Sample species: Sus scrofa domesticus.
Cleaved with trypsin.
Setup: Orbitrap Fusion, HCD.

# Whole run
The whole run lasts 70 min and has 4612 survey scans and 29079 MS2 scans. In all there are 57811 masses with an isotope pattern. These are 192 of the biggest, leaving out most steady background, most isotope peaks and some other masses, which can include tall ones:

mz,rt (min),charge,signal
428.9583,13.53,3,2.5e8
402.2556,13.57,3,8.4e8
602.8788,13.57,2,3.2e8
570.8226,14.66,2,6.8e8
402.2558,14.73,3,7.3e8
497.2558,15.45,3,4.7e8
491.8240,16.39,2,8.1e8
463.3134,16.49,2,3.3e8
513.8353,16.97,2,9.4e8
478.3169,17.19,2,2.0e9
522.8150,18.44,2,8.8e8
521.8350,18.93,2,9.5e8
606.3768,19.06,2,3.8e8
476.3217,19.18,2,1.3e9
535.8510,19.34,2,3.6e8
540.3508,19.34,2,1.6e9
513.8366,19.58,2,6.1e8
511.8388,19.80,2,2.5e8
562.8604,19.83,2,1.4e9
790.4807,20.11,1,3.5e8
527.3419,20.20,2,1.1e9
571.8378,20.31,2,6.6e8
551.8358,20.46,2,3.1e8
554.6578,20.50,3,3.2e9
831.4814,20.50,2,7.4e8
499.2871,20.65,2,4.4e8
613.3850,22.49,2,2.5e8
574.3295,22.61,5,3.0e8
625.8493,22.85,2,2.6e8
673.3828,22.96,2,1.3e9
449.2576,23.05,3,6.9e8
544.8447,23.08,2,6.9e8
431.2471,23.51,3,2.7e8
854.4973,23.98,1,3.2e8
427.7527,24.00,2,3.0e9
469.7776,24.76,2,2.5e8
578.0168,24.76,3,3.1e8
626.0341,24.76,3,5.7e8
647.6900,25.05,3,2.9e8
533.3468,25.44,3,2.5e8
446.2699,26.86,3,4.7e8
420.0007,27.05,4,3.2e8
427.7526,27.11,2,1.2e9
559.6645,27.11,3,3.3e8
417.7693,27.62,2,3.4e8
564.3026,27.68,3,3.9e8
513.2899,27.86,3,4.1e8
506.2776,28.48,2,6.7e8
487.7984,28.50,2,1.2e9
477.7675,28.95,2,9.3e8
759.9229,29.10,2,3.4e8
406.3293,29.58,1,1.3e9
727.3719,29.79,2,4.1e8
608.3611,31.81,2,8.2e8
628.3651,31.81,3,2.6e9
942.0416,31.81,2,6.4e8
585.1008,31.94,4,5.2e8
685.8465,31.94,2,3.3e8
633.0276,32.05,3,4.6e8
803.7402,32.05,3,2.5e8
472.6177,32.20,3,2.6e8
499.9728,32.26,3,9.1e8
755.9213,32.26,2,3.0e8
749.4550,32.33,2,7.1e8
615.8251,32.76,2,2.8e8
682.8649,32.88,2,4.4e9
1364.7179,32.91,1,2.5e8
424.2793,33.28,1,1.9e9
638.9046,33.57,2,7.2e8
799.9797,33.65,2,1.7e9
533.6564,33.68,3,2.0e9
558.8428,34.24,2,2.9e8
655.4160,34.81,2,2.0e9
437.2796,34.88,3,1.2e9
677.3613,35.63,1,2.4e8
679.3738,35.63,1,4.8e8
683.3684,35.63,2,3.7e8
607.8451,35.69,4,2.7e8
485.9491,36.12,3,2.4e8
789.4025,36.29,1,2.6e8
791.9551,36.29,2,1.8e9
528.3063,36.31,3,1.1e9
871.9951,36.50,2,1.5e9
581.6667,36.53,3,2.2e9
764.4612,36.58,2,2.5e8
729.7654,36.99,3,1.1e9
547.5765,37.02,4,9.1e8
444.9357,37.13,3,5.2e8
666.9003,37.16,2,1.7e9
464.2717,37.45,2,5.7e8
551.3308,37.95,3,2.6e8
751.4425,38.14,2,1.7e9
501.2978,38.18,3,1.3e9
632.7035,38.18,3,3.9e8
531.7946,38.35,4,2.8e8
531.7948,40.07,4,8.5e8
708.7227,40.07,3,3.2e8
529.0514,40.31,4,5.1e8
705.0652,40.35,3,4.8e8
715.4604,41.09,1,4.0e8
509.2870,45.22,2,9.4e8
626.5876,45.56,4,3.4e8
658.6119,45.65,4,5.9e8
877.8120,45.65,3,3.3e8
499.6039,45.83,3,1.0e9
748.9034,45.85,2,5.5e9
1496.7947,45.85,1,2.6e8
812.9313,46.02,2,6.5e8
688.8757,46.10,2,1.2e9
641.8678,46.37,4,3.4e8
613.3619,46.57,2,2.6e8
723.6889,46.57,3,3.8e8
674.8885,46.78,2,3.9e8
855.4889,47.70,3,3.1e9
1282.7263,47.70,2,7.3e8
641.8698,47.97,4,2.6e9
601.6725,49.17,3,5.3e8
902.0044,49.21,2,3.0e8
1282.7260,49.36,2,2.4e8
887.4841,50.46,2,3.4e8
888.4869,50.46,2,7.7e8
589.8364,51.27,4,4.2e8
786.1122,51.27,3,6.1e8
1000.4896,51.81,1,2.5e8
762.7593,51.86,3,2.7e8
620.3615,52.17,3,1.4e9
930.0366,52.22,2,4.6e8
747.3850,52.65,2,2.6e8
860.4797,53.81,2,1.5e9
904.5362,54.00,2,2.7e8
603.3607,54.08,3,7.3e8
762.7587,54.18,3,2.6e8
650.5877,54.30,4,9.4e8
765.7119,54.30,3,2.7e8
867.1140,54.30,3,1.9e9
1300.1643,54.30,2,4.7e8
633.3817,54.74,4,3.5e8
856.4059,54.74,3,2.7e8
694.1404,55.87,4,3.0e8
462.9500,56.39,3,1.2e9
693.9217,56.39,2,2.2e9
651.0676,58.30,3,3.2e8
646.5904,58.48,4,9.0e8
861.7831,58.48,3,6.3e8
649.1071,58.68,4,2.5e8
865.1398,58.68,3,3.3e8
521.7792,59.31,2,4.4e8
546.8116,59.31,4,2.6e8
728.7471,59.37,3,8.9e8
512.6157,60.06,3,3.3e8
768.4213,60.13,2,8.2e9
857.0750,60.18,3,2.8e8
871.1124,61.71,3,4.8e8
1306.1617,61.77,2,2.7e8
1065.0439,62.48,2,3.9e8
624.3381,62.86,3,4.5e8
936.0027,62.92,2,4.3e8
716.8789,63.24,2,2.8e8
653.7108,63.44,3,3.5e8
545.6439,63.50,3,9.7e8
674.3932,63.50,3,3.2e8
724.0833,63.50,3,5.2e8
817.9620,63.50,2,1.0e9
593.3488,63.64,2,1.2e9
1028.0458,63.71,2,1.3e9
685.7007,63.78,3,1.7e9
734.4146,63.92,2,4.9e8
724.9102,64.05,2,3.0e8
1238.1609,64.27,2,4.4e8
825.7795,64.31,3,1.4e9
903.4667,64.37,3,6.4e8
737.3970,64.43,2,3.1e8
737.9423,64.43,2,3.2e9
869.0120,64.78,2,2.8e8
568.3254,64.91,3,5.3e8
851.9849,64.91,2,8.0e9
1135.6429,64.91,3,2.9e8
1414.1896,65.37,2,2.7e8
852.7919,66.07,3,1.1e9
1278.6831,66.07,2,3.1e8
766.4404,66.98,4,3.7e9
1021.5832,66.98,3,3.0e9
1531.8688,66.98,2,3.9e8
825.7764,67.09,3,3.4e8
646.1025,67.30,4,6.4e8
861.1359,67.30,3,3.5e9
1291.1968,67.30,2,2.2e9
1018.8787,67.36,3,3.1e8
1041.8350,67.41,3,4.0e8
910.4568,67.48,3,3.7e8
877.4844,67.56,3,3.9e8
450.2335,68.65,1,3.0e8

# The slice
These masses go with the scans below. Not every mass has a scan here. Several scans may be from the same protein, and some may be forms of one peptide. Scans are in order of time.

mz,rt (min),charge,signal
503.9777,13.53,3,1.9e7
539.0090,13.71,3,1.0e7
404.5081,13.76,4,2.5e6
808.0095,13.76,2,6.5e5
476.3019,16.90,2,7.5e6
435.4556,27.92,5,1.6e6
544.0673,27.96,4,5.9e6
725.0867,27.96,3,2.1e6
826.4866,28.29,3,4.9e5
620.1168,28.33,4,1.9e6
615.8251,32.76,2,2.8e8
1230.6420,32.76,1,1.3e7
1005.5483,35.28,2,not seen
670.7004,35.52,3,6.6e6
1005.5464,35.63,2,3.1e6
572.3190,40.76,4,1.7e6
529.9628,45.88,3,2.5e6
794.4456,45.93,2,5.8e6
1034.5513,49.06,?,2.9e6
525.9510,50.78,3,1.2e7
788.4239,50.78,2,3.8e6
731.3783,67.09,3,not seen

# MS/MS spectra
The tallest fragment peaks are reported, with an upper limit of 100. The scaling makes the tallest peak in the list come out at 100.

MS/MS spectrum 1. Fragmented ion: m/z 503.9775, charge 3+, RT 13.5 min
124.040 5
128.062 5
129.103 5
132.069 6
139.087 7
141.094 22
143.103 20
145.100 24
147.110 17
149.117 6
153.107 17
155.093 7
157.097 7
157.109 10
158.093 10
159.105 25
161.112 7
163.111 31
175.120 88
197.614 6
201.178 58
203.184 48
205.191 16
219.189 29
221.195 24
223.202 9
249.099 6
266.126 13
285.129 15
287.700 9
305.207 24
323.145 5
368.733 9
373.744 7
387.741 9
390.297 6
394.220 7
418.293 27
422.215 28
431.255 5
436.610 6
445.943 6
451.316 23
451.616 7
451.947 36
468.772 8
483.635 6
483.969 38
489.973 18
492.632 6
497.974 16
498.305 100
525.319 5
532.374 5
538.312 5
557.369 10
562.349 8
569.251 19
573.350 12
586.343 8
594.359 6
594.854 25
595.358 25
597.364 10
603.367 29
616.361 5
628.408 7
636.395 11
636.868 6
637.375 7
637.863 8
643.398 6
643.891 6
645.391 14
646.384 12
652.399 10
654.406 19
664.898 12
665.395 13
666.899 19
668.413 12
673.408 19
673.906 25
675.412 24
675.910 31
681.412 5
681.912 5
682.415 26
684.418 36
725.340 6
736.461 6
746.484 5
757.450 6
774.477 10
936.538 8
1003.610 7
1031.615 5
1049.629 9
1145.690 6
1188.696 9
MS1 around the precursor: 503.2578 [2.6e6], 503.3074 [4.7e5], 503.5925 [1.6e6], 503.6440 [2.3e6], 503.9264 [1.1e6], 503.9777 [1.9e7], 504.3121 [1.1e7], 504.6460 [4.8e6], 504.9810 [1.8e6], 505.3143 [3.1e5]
Interpreted peaks: 175.120 = y1 +R, 736.461 = y3 +K(itraq8)E, 368.733 = y3++, 936.538 = y5 +AE, 468.772 = y5++, 418.293 = b1 +(itraq8)-I, 287.700 = b2++ +R, 774.477 = b4 +AE, 387.741 = b4++, 668.413 = b6++ +K(itraq8)E, 157.109 = y1-H2O, 158.093 = y1-NH3, 538.312 = y6-NH3++, 557.369 = b2-NH3, 628.408 = b3-NH3, 757.450 = b4-NH3, 390.297 = a1, 746.484 = a4, 497.974 = parent-H2O+++, 498.305 = parent-NH3+++
Leading candidate: (itraq8)-IRAEK(itraq8)ER - 75%; else other - 25%
From: Troponin T, fast skeletal muscle (TNNT3, Q75NG9), if the peptide is right

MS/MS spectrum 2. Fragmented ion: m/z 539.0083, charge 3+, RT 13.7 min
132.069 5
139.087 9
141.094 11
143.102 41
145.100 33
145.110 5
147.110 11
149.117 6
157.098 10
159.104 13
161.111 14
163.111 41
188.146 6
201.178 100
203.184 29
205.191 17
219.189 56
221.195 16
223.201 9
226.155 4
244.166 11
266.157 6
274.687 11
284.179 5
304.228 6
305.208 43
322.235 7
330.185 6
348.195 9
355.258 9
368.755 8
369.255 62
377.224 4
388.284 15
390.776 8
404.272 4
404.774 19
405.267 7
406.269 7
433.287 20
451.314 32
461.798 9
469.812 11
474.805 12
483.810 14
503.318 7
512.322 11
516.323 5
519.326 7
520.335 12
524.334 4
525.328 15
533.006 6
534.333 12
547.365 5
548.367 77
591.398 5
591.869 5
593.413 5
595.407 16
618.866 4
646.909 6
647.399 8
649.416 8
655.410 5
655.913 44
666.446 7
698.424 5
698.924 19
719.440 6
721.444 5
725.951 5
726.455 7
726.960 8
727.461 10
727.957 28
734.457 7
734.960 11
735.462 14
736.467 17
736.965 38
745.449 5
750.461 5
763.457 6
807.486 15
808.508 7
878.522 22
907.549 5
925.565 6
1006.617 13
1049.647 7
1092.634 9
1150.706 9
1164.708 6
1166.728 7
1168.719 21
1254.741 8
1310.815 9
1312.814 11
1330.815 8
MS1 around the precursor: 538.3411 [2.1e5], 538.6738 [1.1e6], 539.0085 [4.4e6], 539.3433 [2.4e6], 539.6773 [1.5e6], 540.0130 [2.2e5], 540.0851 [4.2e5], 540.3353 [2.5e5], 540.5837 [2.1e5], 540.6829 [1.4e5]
Interpreted peaks: 451.314 = y1 +K(itraq8), 548.367 = y2 +P, 274.687 = y2++, 649.416 = y3 +T, 750.461 = y4 +T, 807.486 = y5 +G, 878.522 = y6 +A, 369.255 = b1++ +(itraq8)-K(itraq8), 404.774 = b2++ +A, 433.287 = b3++ +G, 483.810 = b4++ +T, 534.333 = b5++ +T, 1164.708 = b6 +P, 474.805 = b4-H2O++, 1049.647 = b5-H2O, 525.328 = b5-H2O++, 533.006 = parent-H2O+++, 305.208 = whole tag
Leading candidate: (itraq8)-K(itraq8)AGTTPK(itraq8) - 90%
From: Troponin T, fast skeletal muscle (TNNT3, Q75NG9)

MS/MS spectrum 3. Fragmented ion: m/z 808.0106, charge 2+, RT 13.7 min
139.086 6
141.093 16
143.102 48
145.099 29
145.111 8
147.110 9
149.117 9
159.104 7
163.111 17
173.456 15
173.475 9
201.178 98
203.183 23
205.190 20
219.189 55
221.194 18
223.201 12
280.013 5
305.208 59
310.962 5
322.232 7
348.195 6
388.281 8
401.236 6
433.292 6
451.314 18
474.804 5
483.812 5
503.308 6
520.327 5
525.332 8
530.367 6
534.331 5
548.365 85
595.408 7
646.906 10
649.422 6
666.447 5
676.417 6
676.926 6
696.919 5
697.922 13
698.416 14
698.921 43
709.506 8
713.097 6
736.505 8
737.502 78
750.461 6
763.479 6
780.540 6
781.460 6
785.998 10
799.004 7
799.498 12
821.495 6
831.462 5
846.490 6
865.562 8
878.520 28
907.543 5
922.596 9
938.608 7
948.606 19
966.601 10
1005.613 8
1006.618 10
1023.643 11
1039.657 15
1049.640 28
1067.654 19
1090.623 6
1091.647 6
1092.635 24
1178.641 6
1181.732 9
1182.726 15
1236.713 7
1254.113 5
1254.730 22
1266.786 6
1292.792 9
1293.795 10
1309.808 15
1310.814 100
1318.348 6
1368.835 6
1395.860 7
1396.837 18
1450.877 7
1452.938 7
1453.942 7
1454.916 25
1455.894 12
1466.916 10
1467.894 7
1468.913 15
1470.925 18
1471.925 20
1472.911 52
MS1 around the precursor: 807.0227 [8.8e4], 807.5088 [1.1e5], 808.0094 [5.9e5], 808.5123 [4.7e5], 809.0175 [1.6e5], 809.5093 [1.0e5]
Same neutral mass as scan 2, at another charge and at about the same time. Recurring here: scan 2's b4++, b5++, y1, y2, y3, y4 and y6.
Interpreted peaks: 451.314 = y1 +K(itraq8), 548.365 = y2 +P, 649.422 = y3 +T, 750.461 = y4 +T, 878.520 = y6 +AG, 737.502 = b1 +(itraq8)-K(itraq8), 865.562 = b3 +AG, 966.601 = b4 +T, 483.812 = b4++, 1067.654 = b5 +T, 534.331 = b5++, 948.606 = b4-H2O, 474.804 = b4-H2O++, 1049.640 = b5-H2O, 525.332 = b5-H2O++, 709.506 = a1, 780.540 = a2, 1039.657 = a5, 799.004 = parent-H2O++, 799.498 = parent-NH3++, 305.208 = whole tag
Leading candidate: (itraq8)-K(itraq8)AGTTPK(itraq8) - 95%
From: Troponin T, fast skeletal muscle (TNNT3, Q75NG9)

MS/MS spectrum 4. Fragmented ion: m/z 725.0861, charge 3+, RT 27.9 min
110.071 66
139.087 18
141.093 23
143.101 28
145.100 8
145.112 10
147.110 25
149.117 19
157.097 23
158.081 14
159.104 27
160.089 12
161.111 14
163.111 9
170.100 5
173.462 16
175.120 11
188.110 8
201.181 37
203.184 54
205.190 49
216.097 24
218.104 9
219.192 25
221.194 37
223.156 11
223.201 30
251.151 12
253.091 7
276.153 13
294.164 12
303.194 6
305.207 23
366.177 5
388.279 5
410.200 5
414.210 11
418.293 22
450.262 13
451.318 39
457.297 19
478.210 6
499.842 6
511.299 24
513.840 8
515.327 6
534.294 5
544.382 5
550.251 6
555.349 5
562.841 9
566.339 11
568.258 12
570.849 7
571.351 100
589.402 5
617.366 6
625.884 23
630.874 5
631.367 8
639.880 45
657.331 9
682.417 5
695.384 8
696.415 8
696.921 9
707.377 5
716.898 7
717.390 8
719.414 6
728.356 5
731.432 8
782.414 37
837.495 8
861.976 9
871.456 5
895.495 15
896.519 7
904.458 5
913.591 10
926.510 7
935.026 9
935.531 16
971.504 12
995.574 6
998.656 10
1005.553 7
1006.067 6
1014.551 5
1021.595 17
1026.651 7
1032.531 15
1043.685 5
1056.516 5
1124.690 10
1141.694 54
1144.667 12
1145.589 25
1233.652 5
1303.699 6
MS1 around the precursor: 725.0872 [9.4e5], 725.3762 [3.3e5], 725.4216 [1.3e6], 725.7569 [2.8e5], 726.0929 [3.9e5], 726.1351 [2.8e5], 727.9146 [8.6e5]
Interpreted peaks: 451.318 = y1 +K(itraq8), 566.339 = y2 +D, 695.384 = y3 +E, 782.414 = y4 +S, 895.495 = y5 +L, 589.402 = b2 +RK(itraq8), 913.591 = b5 +PLN, 457.297 = b5++, 513.840 = b6++ +I, 1141.694 = b7 +D, 571.351 = b7++, 639.880 = b8++ +H, 696.415 = b9++ +L, 861.976 = b12++ +SED, 1014.551 = y6-H2O, 1124.690 = b7-NH3, 562.841 = b7-NH3++, 630.874 = b8-H2O++, 631.367 = b8-NH3++, 731.432 = b10-NH3++, 719.414 = parent-NH3+++, 366.177 = internal-IDH, 110.071 = imm(H), 696.921 = b9++ isotope
Leading candidate: RK(itraq8)PLNIDHLSEDK(itraq8) - 99%
From: Troponin T, fast skeletal muscle (TNNT3, Q75NG9)

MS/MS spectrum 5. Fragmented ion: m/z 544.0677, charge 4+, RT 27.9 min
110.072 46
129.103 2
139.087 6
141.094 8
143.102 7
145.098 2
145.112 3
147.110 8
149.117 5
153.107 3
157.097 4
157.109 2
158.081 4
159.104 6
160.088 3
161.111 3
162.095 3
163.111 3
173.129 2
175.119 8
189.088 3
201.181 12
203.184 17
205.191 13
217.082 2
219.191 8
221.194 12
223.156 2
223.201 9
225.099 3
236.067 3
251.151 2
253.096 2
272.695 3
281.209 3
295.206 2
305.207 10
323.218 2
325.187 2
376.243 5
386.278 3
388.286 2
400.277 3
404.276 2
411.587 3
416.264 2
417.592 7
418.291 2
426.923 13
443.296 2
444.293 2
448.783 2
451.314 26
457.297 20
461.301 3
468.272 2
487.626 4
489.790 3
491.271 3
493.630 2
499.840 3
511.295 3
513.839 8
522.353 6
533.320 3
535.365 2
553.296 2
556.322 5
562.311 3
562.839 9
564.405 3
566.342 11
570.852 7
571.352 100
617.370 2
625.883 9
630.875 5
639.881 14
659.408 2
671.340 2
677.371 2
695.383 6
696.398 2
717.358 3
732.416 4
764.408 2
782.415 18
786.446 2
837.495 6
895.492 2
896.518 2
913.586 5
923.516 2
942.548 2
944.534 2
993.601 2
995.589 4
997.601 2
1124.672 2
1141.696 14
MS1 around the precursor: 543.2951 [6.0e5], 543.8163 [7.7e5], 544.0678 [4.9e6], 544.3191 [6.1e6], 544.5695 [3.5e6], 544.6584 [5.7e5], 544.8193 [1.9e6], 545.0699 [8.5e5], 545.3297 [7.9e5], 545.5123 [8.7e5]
Same neutral mass as scan 4, at another charge and at about the same time. Shared peaks include scan 4's b7, b7++, b8++, y1, y2, y3, y4 and y5.
Interpreted peaks: 451.314 = y1 +K(itraq8), 566.342 = y2 +D, 695.383 = y3 +E, 782.415 = y4 +S, 895.492 = y5 +L, 295.206 = b2++ +RK(itraq8), 400.277 = b4++ +PL, 913.586 = b5 +N, 457.297 = b5++, 513.839 = b6++ +I, 1141.696 = b7 +D, 571.352 = b7++, 639.881 = b8++ +H, 426.923 = b8+++, 493.630 = b10+++ +LS, 677.371 = y3-H2O, 764.408 = y4-H2O, 448.783 = b5-NH3++, 1124.672 = b7-NH3, 562.839 = b7-NH3++, 630.875 = b8-H2O++, 189.088 = internal-SE-CO, 217.082 = internal-SE, 223.156 = internal-HL-CO, 251.151 = internal-HL, 325.187 = internal-PLN, 553.296 = internal-PLNID, 110.072 = imm(H)
Leading candidate: RK(itraq8)PLNIDHLSEDK(itraq8) - 99%
From: Troponin T, fast skeletal muscle (TNNT3, Q75NG9)

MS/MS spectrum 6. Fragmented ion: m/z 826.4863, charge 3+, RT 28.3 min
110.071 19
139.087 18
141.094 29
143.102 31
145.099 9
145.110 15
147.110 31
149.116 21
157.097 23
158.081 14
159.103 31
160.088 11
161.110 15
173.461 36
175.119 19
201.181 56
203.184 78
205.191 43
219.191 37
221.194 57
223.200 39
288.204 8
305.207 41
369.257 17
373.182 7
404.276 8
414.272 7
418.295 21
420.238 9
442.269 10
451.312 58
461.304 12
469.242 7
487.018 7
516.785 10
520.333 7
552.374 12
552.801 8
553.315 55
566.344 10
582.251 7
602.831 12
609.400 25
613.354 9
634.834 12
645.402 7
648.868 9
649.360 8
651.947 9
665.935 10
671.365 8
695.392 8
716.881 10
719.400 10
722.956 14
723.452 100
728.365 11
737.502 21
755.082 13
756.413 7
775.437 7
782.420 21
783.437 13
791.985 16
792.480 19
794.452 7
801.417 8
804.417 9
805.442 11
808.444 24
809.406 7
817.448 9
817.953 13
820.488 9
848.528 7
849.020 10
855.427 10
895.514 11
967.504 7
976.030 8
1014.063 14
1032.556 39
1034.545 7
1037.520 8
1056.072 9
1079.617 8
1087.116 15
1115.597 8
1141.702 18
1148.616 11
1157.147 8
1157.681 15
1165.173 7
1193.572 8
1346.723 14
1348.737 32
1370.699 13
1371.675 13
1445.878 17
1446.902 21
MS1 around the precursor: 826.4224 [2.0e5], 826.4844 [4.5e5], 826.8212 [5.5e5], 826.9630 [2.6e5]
Relative to scan 5, the neutral mass is about 304.20 Da heavier. The peaks in common include that scan's y1, y2, y3 and y4. Shifted by that mass, divided by the ion's charge: that scan's b4++ to 552.374, b5++ to 609.400, b6++ to 665.935, b7 to 1445.878, b7++ to 723.452.
Interpreted peaks: 451.312 = y1 +K(itraq8), 566.344 = y2 +D, 695.392 = y3 +E, 782.420 = y4 +S, 895.514 = y5 +L, 1032.556 = y6 +H, 516.785 = y6++, 552.374 = b4++, 609.400 = b5++ +N, 665.935 = b6++ +I, 1445.878 = b7 +D, 723.452 = b7++, 791.985 = b8++ +H, 848.528 = b9++ +L, 1014.063 = b12++ +SED, 820.488 = parent-H2O+++, 110.071 = imm(H), 792.480 = b8++ isotope
Leading candidate: (itraq8)-RK(itraq8)PLNIDHLSEDK(itraq8) - 99%
From: Troponin T, fast skeletal muscle (TNNT3, Q75NG9)

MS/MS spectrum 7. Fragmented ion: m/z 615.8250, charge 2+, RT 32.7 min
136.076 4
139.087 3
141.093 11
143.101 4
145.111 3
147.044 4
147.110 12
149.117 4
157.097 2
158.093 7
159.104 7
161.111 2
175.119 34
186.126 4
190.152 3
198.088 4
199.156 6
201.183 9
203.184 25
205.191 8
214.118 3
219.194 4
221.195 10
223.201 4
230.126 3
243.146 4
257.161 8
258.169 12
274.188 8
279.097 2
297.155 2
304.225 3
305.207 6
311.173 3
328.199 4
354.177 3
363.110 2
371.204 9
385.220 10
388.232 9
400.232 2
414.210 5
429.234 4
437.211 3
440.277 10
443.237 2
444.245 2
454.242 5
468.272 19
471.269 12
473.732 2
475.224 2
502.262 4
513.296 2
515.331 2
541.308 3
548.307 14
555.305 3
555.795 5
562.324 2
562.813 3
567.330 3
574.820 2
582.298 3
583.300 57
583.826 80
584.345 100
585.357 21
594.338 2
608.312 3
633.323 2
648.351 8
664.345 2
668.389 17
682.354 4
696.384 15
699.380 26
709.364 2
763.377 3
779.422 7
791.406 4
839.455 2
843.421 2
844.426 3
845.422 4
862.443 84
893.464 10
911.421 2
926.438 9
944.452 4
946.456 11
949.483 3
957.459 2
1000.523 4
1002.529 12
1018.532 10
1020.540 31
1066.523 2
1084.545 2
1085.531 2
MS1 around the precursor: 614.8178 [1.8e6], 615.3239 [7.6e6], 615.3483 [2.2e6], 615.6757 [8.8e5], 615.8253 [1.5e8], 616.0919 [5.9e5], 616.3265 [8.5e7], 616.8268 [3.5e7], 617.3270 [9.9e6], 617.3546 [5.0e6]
Interpreted peaks: 175.119 = y1 +R, 274.188 = y2 +V, 388.232 = y3 +N, 648.351 = y5 +IM(ox), 763.377 = y6 +D, 468.272 = b1 +(itraq8)-Y, 583.300 = b2 +D, 696.384 = b3 +I, 843.421 = b4 +M(ox), 957.459 = b5 +N, 158.093 = y1-NH3, 257.161 = y2-NH3, 371.204 = y3-NH3, 471.269 = y4-CH4SO, 699.380 = y6-CH4SO, 779.422 = b4-CH4SO, 893.464 = b5-CH4SO, 440.277 = a1, 555.305 = a2, 668.389 = a3, 583.826 = parent-CH4SO++, 136.076 = imm(Y)
Leading candidate: (itraq8)-YDIM(ox)NVR - 99%
From: a variant or close relative of Troponin T, fast skeletal muscle (TNNT3, Q75NG9)

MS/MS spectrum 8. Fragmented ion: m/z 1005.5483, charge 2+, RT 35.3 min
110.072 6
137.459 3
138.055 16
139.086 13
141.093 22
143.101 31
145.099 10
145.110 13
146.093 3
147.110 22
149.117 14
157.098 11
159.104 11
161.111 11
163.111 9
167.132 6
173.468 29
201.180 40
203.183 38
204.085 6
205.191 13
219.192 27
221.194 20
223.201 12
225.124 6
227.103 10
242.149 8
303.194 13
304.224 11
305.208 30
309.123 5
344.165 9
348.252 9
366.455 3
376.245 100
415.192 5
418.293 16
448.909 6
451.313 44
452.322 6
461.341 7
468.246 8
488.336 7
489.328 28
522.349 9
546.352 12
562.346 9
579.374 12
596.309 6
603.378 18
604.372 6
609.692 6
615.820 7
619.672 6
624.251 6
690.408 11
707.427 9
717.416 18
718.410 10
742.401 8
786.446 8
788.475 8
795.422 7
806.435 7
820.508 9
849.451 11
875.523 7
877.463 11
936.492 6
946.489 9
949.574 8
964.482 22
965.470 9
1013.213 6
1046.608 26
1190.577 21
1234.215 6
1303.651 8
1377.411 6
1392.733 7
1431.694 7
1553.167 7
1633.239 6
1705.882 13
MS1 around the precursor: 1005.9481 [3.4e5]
Interpreted peaks: 451.313 = y1 +K(itraq8), 579.374 = y2 +Q, 707.427 = y3 +Q, 820.508 = y4 +L, 949.574 = y5 +E, 1046.608 = y6 +P, 376.245 = b1 +(itraq8)-A, 489.328 = b2 +L, 603.378 = b3 +N, 717.416 = b4 +N, 877.463 = b5 +C(cam), 964.482 = b6 +S, 1190.577 = b8 +PE, 1303.651 = b9 +L, 1431.694 = b10 +Q, 562.346 = y2-NH3, 690.408 = y3-NH3, 946.489 = b6-H2O, 348.252 = a1, 461.341 = a2, 849.451 = a5, 305.208 = whole tag
Leading candidate: (itraq8)-ALNNC(cam)SPELQQK(itraq8) - 99%
From: Carbonyl reductase (NADPH) (A0A481BPQ4)

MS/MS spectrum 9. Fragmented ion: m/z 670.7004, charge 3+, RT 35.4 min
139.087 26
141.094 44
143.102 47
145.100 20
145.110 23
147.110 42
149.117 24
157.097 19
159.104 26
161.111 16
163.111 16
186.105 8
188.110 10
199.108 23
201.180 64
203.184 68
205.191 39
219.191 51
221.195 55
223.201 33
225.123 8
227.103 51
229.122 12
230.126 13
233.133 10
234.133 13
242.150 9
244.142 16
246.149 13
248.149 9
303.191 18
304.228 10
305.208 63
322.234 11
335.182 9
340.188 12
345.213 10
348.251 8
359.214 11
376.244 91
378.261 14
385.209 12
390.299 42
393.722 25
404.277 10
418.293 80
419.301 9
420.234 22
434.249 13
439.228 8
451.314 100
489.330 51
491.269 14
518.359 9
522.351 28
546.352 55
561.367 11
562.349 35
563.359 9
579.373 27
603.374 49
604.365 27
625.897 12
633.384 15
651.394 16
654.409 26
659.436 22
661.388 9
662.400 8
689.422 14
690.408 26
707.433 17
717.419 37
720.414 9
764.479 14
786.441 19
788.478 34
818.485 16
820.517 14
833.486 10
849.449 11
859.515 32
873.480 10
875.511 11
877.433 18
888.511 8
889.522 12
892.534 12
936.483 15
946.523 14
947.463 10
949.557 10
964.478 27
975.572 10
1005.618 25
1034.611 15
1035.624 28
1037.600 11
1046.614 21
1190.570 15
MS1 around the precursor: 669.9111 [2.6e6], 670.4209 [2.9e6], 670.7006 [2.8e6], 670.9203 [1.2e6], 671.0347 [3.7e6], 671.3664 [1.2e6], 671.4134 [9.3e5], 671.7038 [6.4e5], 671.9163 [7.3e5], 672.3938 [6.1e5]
Same neutral mass as scan 8, in a different charge state and at about the same time. The peaks in common include scan 8's b6, b8, y1, y2, y3, y4, y5 and y6.
Interpreted peaks: 451.314 = y1 +K(itraq8), 579.373 = y2 +Q, 707.433 = y3 +Q, 820.517 = y4 +L, 949.557 = y5 +E, 1046.614 = y6 +P, 376.244 = b1 +(itraq8)-A, 489.330 = b2 +L, 603.374 = b3 +N, 717.419 = b4 +N, 877.433 = b5 +C(cam), 964.478 = b6 +S, 1190.570 = b8 +PE, 561.367 = y2-H2O, 562.349 = y2-NH3, 689.422 = y3-H2O, 690.408 = y3-NH3, 947.463 = b6-NH3, 348.251 = a1, 849.449 = a5, 936.483 = a6
Leading candidate: (itraq8)-ALNNC(cam)SPELQQK(itraq8) - 99%
From: Carbonyl reductase (NADPH) (A0A481BPQ4)

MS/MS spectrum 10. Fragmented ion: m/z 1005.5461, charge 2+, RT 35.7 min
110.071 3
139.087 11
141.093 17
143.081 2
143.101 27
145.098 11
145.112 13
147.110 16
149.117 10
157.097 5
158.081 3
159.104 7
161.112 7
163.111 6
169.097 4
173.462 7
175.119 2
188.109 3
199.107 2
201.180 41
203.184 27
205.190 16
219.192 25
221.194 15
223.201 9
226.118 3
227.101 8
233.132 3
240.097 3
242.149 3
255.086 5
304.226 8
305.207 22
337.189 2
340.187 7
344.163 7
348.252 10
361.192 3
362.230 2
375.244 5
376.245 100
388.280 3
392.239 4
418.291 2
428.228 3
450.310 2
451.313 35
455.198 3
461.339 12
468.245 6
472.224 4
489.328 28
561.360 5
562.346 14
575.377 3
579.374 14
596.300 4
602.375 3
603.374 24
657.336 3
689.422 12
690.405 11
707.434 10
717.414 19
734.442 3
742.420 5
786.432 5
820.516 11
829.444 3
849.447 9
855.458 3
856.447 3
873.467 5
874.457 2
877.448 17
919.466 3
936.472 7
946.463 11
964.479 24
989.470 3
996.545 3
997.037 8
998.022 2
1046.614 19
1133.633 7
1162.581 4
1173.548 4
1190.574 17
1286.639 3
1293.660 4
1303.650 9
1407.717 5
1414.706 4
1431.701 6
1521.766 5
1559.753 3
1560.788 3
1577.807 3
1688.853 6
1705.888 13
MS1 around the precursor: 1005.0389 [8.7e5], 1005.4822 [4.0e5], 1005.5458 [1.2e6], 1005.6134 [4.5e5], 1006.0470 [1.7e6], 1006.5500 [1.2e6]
Same neutral mass as scan 9, in a different charge state and at about the same time. Shared peaks include scan 9's b5, b6, b8, y1, y2, y3, y4 and y6.
Interpreted peaks: 451.313 = y1 +K(itraq8), 579.374 = y2 +Q, 707.434 = y3 +Q, 820.516 = y4 +L, 1046.614 = y6 +PE, 1133.633 = y7 +S, 1293.660 = y8 +C(cam), 1407.717 = y9 +N, 1521.766 = y10 +N, 376.245 = b1 +(itraq8)-A, 489.328 = b2 +L, 603.374 = b3 +N, 717.414 = b4 +N, 877.448 = b5 +C(cam), 964.479 = b6 +S, 1190.574 = b8 +PE, 1303.650 = b9 +L, 1431.701 = b10 +Q, 1559.753 = b11 +Q, 561.360 = y2-H2O, 562.346 = y2-NH3, 689.422 = y3-H2O, 690.405 = y3-NH3, 946.463 = b6-H2O, 1173.548 = b8-NH3, 1286.639 = b9-NH3, 1414.706 = b10-NH3, 348.252 = a1, 461.339 = a2, 575.377 = a3, 849.447 = a5, 1162.581 = a8, 996.545 = parent-H2O++, 997.037 = parent-NH3++, 199.107 = internal-PE-CO, 227.101 = internal-PE, 242.149 = internal-LQ, 340.187 = internal-PEL, 468.245 = internal-PELQ, 596.300 = internal-PELQQ
Leading candidate: (itraq8)-ALNNC(cam)SPELQQK(itraq8) - 99%
From: Carbonyl reductase (NADPH) (A0A481BPQ4)

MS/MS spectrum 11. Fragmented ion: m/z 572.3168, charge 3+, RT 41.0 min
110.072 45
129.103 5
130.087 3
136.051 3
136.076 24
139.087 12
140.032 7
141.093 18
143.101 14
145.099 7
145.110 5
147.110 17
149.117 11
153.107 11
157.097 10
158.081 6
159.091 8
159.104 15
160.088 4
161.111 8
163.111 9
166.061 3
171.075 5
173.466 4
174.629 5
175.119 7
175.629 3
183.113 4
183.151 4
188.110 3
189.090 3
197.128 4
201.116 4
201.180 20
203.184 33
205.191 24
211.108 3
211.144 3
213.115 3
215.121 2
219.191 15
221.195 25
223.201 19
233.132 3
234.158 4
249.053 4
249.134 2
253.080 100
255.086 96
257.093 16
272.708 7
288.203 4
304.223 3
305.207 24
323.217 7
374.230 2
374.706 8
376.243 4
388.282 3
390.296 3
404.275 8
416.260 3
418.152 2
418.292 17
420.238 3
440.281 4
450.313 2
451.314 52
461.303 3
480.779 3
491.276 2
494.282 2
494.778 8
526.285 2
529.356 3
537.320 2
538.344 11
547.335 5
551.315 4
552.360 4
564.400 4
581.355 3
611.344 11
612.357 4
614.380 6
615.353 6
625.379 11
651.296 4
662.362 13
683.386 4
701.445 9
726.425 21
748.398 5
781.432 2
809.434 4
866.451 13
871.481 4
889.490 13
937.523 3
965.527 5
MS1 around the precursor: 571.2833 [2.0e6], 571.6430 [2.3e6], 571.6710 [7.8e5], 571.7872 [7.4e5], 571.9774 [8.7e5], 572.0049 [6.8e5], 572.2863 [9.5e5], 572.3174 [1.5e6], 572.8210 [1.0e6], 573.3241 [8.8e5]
Interpreted peaks: 451.314 = y1 +K(itraq8), 611.344 = y2 +C(cam), 748.398 = y3 +H, 374.706 = y3++, 526.285 = y6++ +FGV, 418.292 = b1 +(itraq8)-I, 547.335 = b2 +E, 662.362 = b3 +D, 809.434 = b4 +F, 866.451 = b5 +G, 965.527 = b6 +V, 390.296 = a1, 781.432 = a4, 937.523 = a6, 110.072 = imm(H)
Leading candidate: (itraq8)-IEDFGVHC(cam)K(itraq8) picked at isotope +2 - 99%
From: COP9 signalosome complex subunit 5 (A0A4X1UW46)

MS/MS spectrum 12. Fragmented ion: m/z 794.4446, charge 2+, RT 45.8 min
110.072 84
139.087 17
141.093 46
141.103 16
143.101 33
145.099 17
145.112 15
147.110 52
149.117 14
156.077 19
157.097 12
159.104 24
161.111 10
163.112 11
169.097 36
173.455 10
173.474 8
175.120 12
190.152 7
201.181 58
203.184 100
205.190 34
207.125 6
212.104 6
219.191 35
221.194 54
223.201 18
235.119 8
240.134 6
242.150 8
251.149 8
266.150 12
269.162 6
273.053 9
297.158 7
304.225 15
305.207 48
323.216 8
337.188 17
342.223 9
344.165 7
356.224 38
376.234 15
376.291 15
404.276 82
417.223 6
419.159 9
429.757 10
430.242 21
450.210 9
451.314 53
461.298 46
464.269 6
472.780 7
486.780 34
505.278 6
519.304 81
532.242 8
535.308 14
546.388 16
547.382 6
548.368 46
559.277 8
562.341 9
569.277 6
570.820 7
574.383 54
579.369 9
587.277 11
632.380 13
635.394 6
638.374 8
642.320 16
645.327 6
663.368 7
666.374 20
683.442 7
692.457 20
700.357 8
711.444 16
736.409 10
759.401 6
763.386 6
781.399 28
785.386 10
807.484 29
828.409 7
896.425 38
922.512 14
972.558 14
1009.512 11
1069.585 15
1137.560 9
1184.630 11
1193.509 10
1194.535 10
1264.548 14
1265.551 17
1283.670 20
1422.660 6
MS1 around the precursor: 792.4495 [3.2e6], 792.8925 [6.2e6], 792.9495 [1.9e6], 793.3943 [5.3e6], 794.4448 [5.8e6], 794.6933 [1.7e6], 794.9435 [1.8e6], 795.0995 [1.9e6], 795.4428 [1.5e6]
Interpreted peaks: 451.314 = y1 +K(itraq8), 579.369 = y2 +Q, 692.457 = y3 +I, 807.484 = y4 +D, 922.512 = y5 +D, 1069.585 = y6 +F, 404.276 = b1 +(itraq8)-V, 519.304 = b2 +D, 666.374 = b3 +F, 781.399 = b4 +D, 896.425 = b5 +D, 1009.512 = b6 +I, 1137.560 = b7 +Q, 562.341 = y2-NH3, 763.386 = b4-H2O, 376.291 = a1, 638.374 = a3
Leading candidate: (itraq8)-VDFDDIQK(itraq8) - 99%
From: Troponin T, fast skeletal muscle (TNNT3, Q75NG9)

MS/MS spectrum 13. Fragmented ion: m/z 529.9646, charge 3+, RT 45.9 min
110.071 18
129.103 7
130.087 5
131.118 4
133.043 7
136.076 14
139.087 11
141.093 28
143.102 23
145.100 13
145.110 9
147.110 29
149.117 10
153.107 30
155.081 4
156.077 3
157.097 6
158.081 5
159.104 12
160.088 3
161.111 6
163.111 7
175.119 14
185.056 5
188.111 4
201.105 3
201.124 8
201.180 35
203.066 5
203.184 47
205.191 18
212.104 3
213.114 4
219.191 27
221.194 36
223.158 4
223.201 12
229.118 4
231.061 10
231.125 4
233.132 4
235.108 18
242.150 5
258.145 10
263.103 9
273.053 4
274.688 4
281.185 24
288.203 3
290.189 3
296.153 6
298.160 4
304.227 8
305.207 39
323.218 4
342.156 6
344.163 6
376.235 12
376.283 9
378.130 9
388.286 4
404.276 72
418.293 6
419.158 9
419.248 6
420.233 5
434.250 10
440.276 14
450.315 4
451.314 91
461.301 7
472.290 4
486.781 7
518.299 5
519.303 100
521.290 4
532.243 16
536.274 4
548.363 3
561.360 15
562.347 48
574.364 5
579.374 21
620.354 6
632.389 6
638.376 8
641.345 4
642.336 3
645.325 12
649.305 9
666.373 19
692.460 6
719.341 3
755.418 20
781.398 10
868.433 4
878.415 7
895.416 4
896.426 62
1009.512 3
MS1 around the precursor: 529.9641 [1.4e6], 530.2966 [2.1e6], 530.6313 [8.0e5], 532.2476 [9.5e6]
Same neutral mass as scan 12, at another charge and at about the same time. The peaks in common include scan 12's b2, b3, b4, b5, b6, y1, y2 and y3.
Interpreted peaks: 451.314 = y1 +K(itraq8), 579.374 = y2 +Q, 290.189 = y2++, 692.460 = y3 +I, 404.276 = b1 +(itraq8)-V, 519.303 = b2 +D, 666.373 = b3 +F, 781.398 = b4 +D, 896.426 = b5 +D, 1009.512 = b6 +I, 561.360 = y2-H2O, 562.347 = y2-NH3, 878.415 = b5-H2O, 376.283 = a1, 638.376 = a3, 868.433 = a5, 378.130 = internal-DFD
Leading candidate: (itraq8)-VDFDDIQK(itraq8) - 99%
From: Troponin T, fast skeletal muscle (TNNT3, Q75NG9)

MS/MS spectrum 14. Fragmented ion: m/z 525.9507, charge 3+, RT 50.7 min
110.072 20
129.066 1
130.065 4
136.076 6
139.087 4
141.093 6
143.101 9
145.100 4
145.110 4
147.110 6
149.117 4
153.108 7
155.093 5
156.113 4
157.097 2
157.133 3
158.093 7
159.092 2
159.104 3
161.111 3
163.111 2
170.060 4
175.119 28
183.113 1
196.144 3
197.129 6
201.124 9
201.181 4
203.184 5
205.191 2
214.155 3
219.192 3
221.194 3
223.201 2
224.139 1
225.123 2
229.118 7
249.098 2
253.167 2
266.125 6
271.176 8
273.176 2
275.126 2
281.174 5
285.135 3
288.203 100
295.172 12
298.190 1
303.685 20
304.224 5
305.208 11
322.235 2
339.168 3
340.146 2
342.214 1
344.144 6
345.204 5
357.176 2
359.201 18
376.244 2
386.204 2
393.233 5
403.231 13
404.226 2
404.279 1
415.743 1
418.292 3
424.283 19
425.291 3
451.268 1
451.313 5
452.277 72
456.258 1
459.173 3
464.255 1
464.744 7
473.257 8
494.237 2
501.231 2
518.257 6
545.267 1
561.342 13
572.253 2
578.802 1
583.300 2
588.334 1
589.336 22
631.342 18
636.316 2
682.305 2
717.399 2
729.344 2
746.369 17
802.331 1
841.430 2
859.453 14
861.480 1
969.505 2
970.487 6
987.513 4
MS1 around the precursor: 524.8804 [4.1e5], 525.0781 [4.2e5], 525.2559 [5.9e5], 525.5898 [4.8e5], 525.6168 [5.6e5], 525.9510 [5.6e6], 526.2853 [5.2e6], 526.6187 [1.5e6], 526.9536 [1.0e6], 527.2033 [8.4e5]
Interpreted peaks: 175.119 = y1 +R, 288.203 = y2 +L, 403.231 = y3 +D, 518.257 = y4 +D, 631.342 = y5 +I, 746.369 = y6 +D, 859.453 = y7 +L, 987.513 = y8 +Q, 452.277 = b1 +(itraq8)-F, 589.336 = b2 +H, 295.172 = b2++, 717.399 = b3 +Q, 359.201 = b3++, 415.743 = b4++ +L, 473.257 = b5++ +D, 158.093 = y1-NH3, 271.176 = y2-NH3, 386.204 = y3-NH3, 501.231 = y4-NH3, 729.344 = y6-NH3, 969.505 = y8-H2O, 970.487 = y8-NH3, 464.255 = b5-H2O++, 464.744 = b5-NH3++, 578.802 = b7-NH3++, 636.316 = b8-NH3++, 424.283 = a1, 561.342 = a2, 201.124 = internal-LD-CO, 229.118 = internal-LD, 266.125 = internal-HQ, 344.144 = internal-DID, 357.176 = internal-QLD, 459.173 = internal-DIDD, 494.237 = internal-HQLD, 110.072 = imm(H)
Leading candidate: (itraq8)-FHQLDIDDLR - 99%
From: Carbonyl reductase (NADPH) (A0A481BPQ4)

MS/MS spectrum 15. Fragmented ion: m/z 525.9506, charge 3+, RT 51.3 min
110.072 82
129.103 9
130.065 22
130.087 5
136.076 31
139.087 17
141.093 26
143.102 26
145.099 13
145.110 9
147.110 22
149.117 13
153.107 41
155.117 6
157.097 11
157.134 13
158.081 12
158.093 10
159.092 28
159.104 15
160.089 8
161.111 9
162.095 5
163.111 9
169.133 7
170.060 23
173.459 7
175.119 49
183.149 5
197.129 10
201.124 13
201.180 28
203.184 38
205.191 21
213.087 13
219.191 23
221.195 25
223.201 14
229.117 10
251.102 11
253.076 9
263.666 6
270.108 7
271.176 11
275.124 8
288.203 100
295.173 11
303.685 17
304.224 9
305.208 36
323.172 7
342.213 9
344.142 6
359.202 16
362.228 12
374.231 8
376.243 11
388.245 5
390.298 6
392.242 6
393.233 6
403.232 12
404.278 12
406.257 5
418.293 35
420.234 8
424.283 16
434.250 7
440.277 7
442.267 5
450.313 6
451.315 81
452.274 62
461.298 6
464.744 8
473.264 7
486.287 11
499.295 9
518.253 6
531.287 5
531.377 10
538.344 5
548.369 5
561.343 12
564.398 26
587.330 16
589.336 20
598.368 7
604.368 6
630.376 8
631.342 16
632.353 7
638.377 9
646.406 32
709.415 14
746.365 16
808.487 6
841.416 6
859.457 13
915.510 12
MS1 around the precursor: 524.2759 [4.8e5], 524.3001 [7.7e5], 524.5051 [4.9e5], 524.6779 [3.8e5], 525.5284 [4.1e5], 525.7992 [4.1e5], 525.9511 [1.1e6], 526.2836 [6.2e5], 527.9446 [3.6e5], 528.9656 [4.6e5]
Same precursor as scan 14. Recurring here: that scan's b5++, y1, y2, y3, y4, y5, y6 and y7.
Interpreted peaks: 175.119 = y1 +R, 288.203 = y2 +L, 403.232 = y3 +D, 518.253 = y4 +D, 631.342 = y5 +I, 746.365 = y6 +D, 859.457 = y7 +L, 452.274 = b1 +(itraq8)-F, 589.336 = b2 +H, 295.173 = b2++, 359.202 = b3++ +Q, 473.264 = b5++ +LD, 158.093 = y1-NH3, 271.176 = y2-NH3, 464.744 = b5-NH3++, 424.283 = a1, 561.343 = a2, 344.142 = internal-DID, 110.072 = imm(H)
Leading candidate: (itraq8)-FHQLDIDDLR - 99%
From: Carbonyl reductase (NADPH) (A0A481BPQ4)

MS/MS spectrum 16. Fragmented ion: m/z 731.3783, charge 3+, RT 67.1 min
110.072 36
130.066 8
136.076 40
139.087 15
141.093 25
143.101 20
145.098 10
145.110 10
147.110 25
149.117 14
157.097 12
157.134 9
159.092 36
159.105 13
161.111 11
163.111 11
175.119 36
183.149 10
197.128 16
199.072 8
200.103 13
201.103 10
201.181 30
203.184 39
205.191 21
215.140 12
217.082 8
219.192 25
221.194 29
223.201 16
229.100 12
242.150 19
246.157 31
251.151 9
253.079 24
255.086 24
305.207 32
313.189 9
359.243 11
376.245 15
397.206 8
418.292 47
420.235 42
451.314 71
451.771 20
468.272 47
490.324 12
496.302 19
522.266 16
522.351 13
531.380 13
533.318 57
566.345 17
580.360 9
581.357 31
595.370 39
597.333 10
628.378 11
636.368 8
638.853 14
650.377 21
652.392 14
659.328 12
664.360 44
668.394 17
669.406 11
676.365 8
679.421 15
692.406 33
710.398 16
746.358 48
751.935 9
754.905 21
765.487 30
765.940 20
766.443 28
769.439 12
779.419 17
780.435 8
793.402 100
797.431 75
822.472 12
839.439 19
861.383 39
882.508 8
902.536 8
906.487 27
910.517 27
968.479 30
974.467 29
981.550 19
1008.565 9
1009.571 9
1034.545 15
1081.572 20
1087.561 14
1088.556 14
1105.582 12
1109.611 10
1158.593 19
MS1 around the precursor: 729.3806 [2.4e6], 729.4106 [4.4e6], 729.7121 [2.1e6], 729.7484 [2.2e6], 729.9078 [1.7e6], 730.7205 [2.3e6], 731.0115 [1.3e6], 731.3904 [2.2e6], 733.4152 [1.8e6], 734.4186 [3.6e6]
Interpreted peaks: 175.119 = y1 +R, 246.157 = y2 +A, 522.266 = y4 +FE, 659.328 = y5 +H, 746.358 = y6 +S, 861.383 = y7 +D, 974.467 = y8 +I, 1087.561 = y9 +L, 1158.593 = y10 +A, 420.235 = b1 +(itraq8)-D, 533.318 = b2 +L, 664.360 = b3 +M, 793.402 = b4 +E, 906.487 = b5 +L, 1034.545 = b6 +Q, 1105.582 = b7 +A, 1088.556 = b7-NH3, 636.368 = a3, 313.189 = internal-LQA, 110.072 = imm(H)
Leading candidate: (itraq8)-DLMELQALIDSHFEAR - 99%
From: Troponin T, fast skeletal muscle (TNNT3, Q75NG9)

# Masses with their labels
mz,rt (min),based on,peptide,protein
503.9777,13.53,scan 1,(itraq8)-IRAEK(itraq8)ER (uncertain),"TNNT3, if the peptide is right"
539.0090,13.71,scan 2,(itraq8)-K(itraq8)AGTTPK(itraq8),TNNT3
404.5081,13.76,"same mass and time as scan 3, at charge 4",(itraq8)-K(itraq8)AGTTPK(itraq8),TNNT3
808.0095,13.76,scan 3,(itraq8)-K(itraq8)AGTTPK(itraq8),TNNT3
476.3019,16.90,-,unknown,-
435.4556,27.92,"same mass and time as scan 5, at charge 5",RK(itraq8)PLNIDHLSEDK(itraq8),TNNT3
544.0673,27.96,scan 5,RK(itraq8)PLNIDHLSEDK(itraq8),TNNT3
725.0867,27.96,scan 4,RK(itraq8)PLNIDHLSEDK(itraq8),TNNT3
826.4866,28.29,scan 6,(itraq8)-RK(itraq8)PLNIDHLSEDK(itraq8),TNNT3
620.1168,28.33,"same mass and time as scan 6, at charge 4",(itraq8)-RK(itraq8)PLNIDHLSEDK(itraq8),TNNT3
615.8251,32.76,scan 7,(itraq8)-YDIM(ox)NVR,a variant or close relative of TNNT3
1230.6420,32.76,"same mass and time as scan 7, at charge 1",(itraq8)-YDIM(ox)NVR,a variant or close relative of TNNT3
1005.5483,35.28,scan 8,(itraq8)-ALNNC(cam)SPELQQK(itraq8),Carbonyl reductase (NADPH) (A0A481BPQ4)
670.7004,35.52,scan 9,(itraq8)-ALNNC(cam)SPELQQK(itraq8),Carbonyl reductase (NADPH) (A0A481BPQ4)
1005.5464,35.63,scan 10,(itraq8)-ALNNC(cam)SPELQQK(itraq8),Carbonyl reductase (NADPH) (A0A481BPQ4)
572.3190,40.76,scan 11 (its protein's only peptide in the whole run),(itraq8)-IEDFGVHC(cam)K(itraq8) picked at isotope +2,COP9 signalosome complex subunit 5 (A0A4X1UW46) (rests on one peptide)
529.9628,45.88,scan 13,(itraq8)-VDFDDIQK(itraq8),TNNT3
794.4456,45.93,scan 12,(itraq8)-VDFDDIQK(itraq8),TNNT3
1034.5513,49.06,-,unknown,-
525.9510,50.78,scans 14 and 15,(itraq8)-FHQLDIDDLR,Carbonyl reductase (NADPH) (A0A481BPQ4)
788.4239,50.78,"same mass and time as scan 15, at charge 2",(itraq8)-FHQLDIDDLR,Carbonyl reductase (NADPH) (A0A481BPQ4)
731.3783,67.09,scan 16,(itraq8)-DLMELQALIDSHFEAR,TNNT3

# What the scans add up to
- Scans 2, 3, 4, 5, 6, 7, 12, 13 and 16: 5 peptides of Troponin T, fast skeletal muscle (TNNT3, Q75NG9) or of its close relatives. Scan 1 may belong here too.
- Scans 8, 9, 10, 14 and 15: 2 peptides of Carbonyl reductase (NADPH) (A0A481BPQ4). These scans cover residues 59-68 and 146-157 of its 289 residues.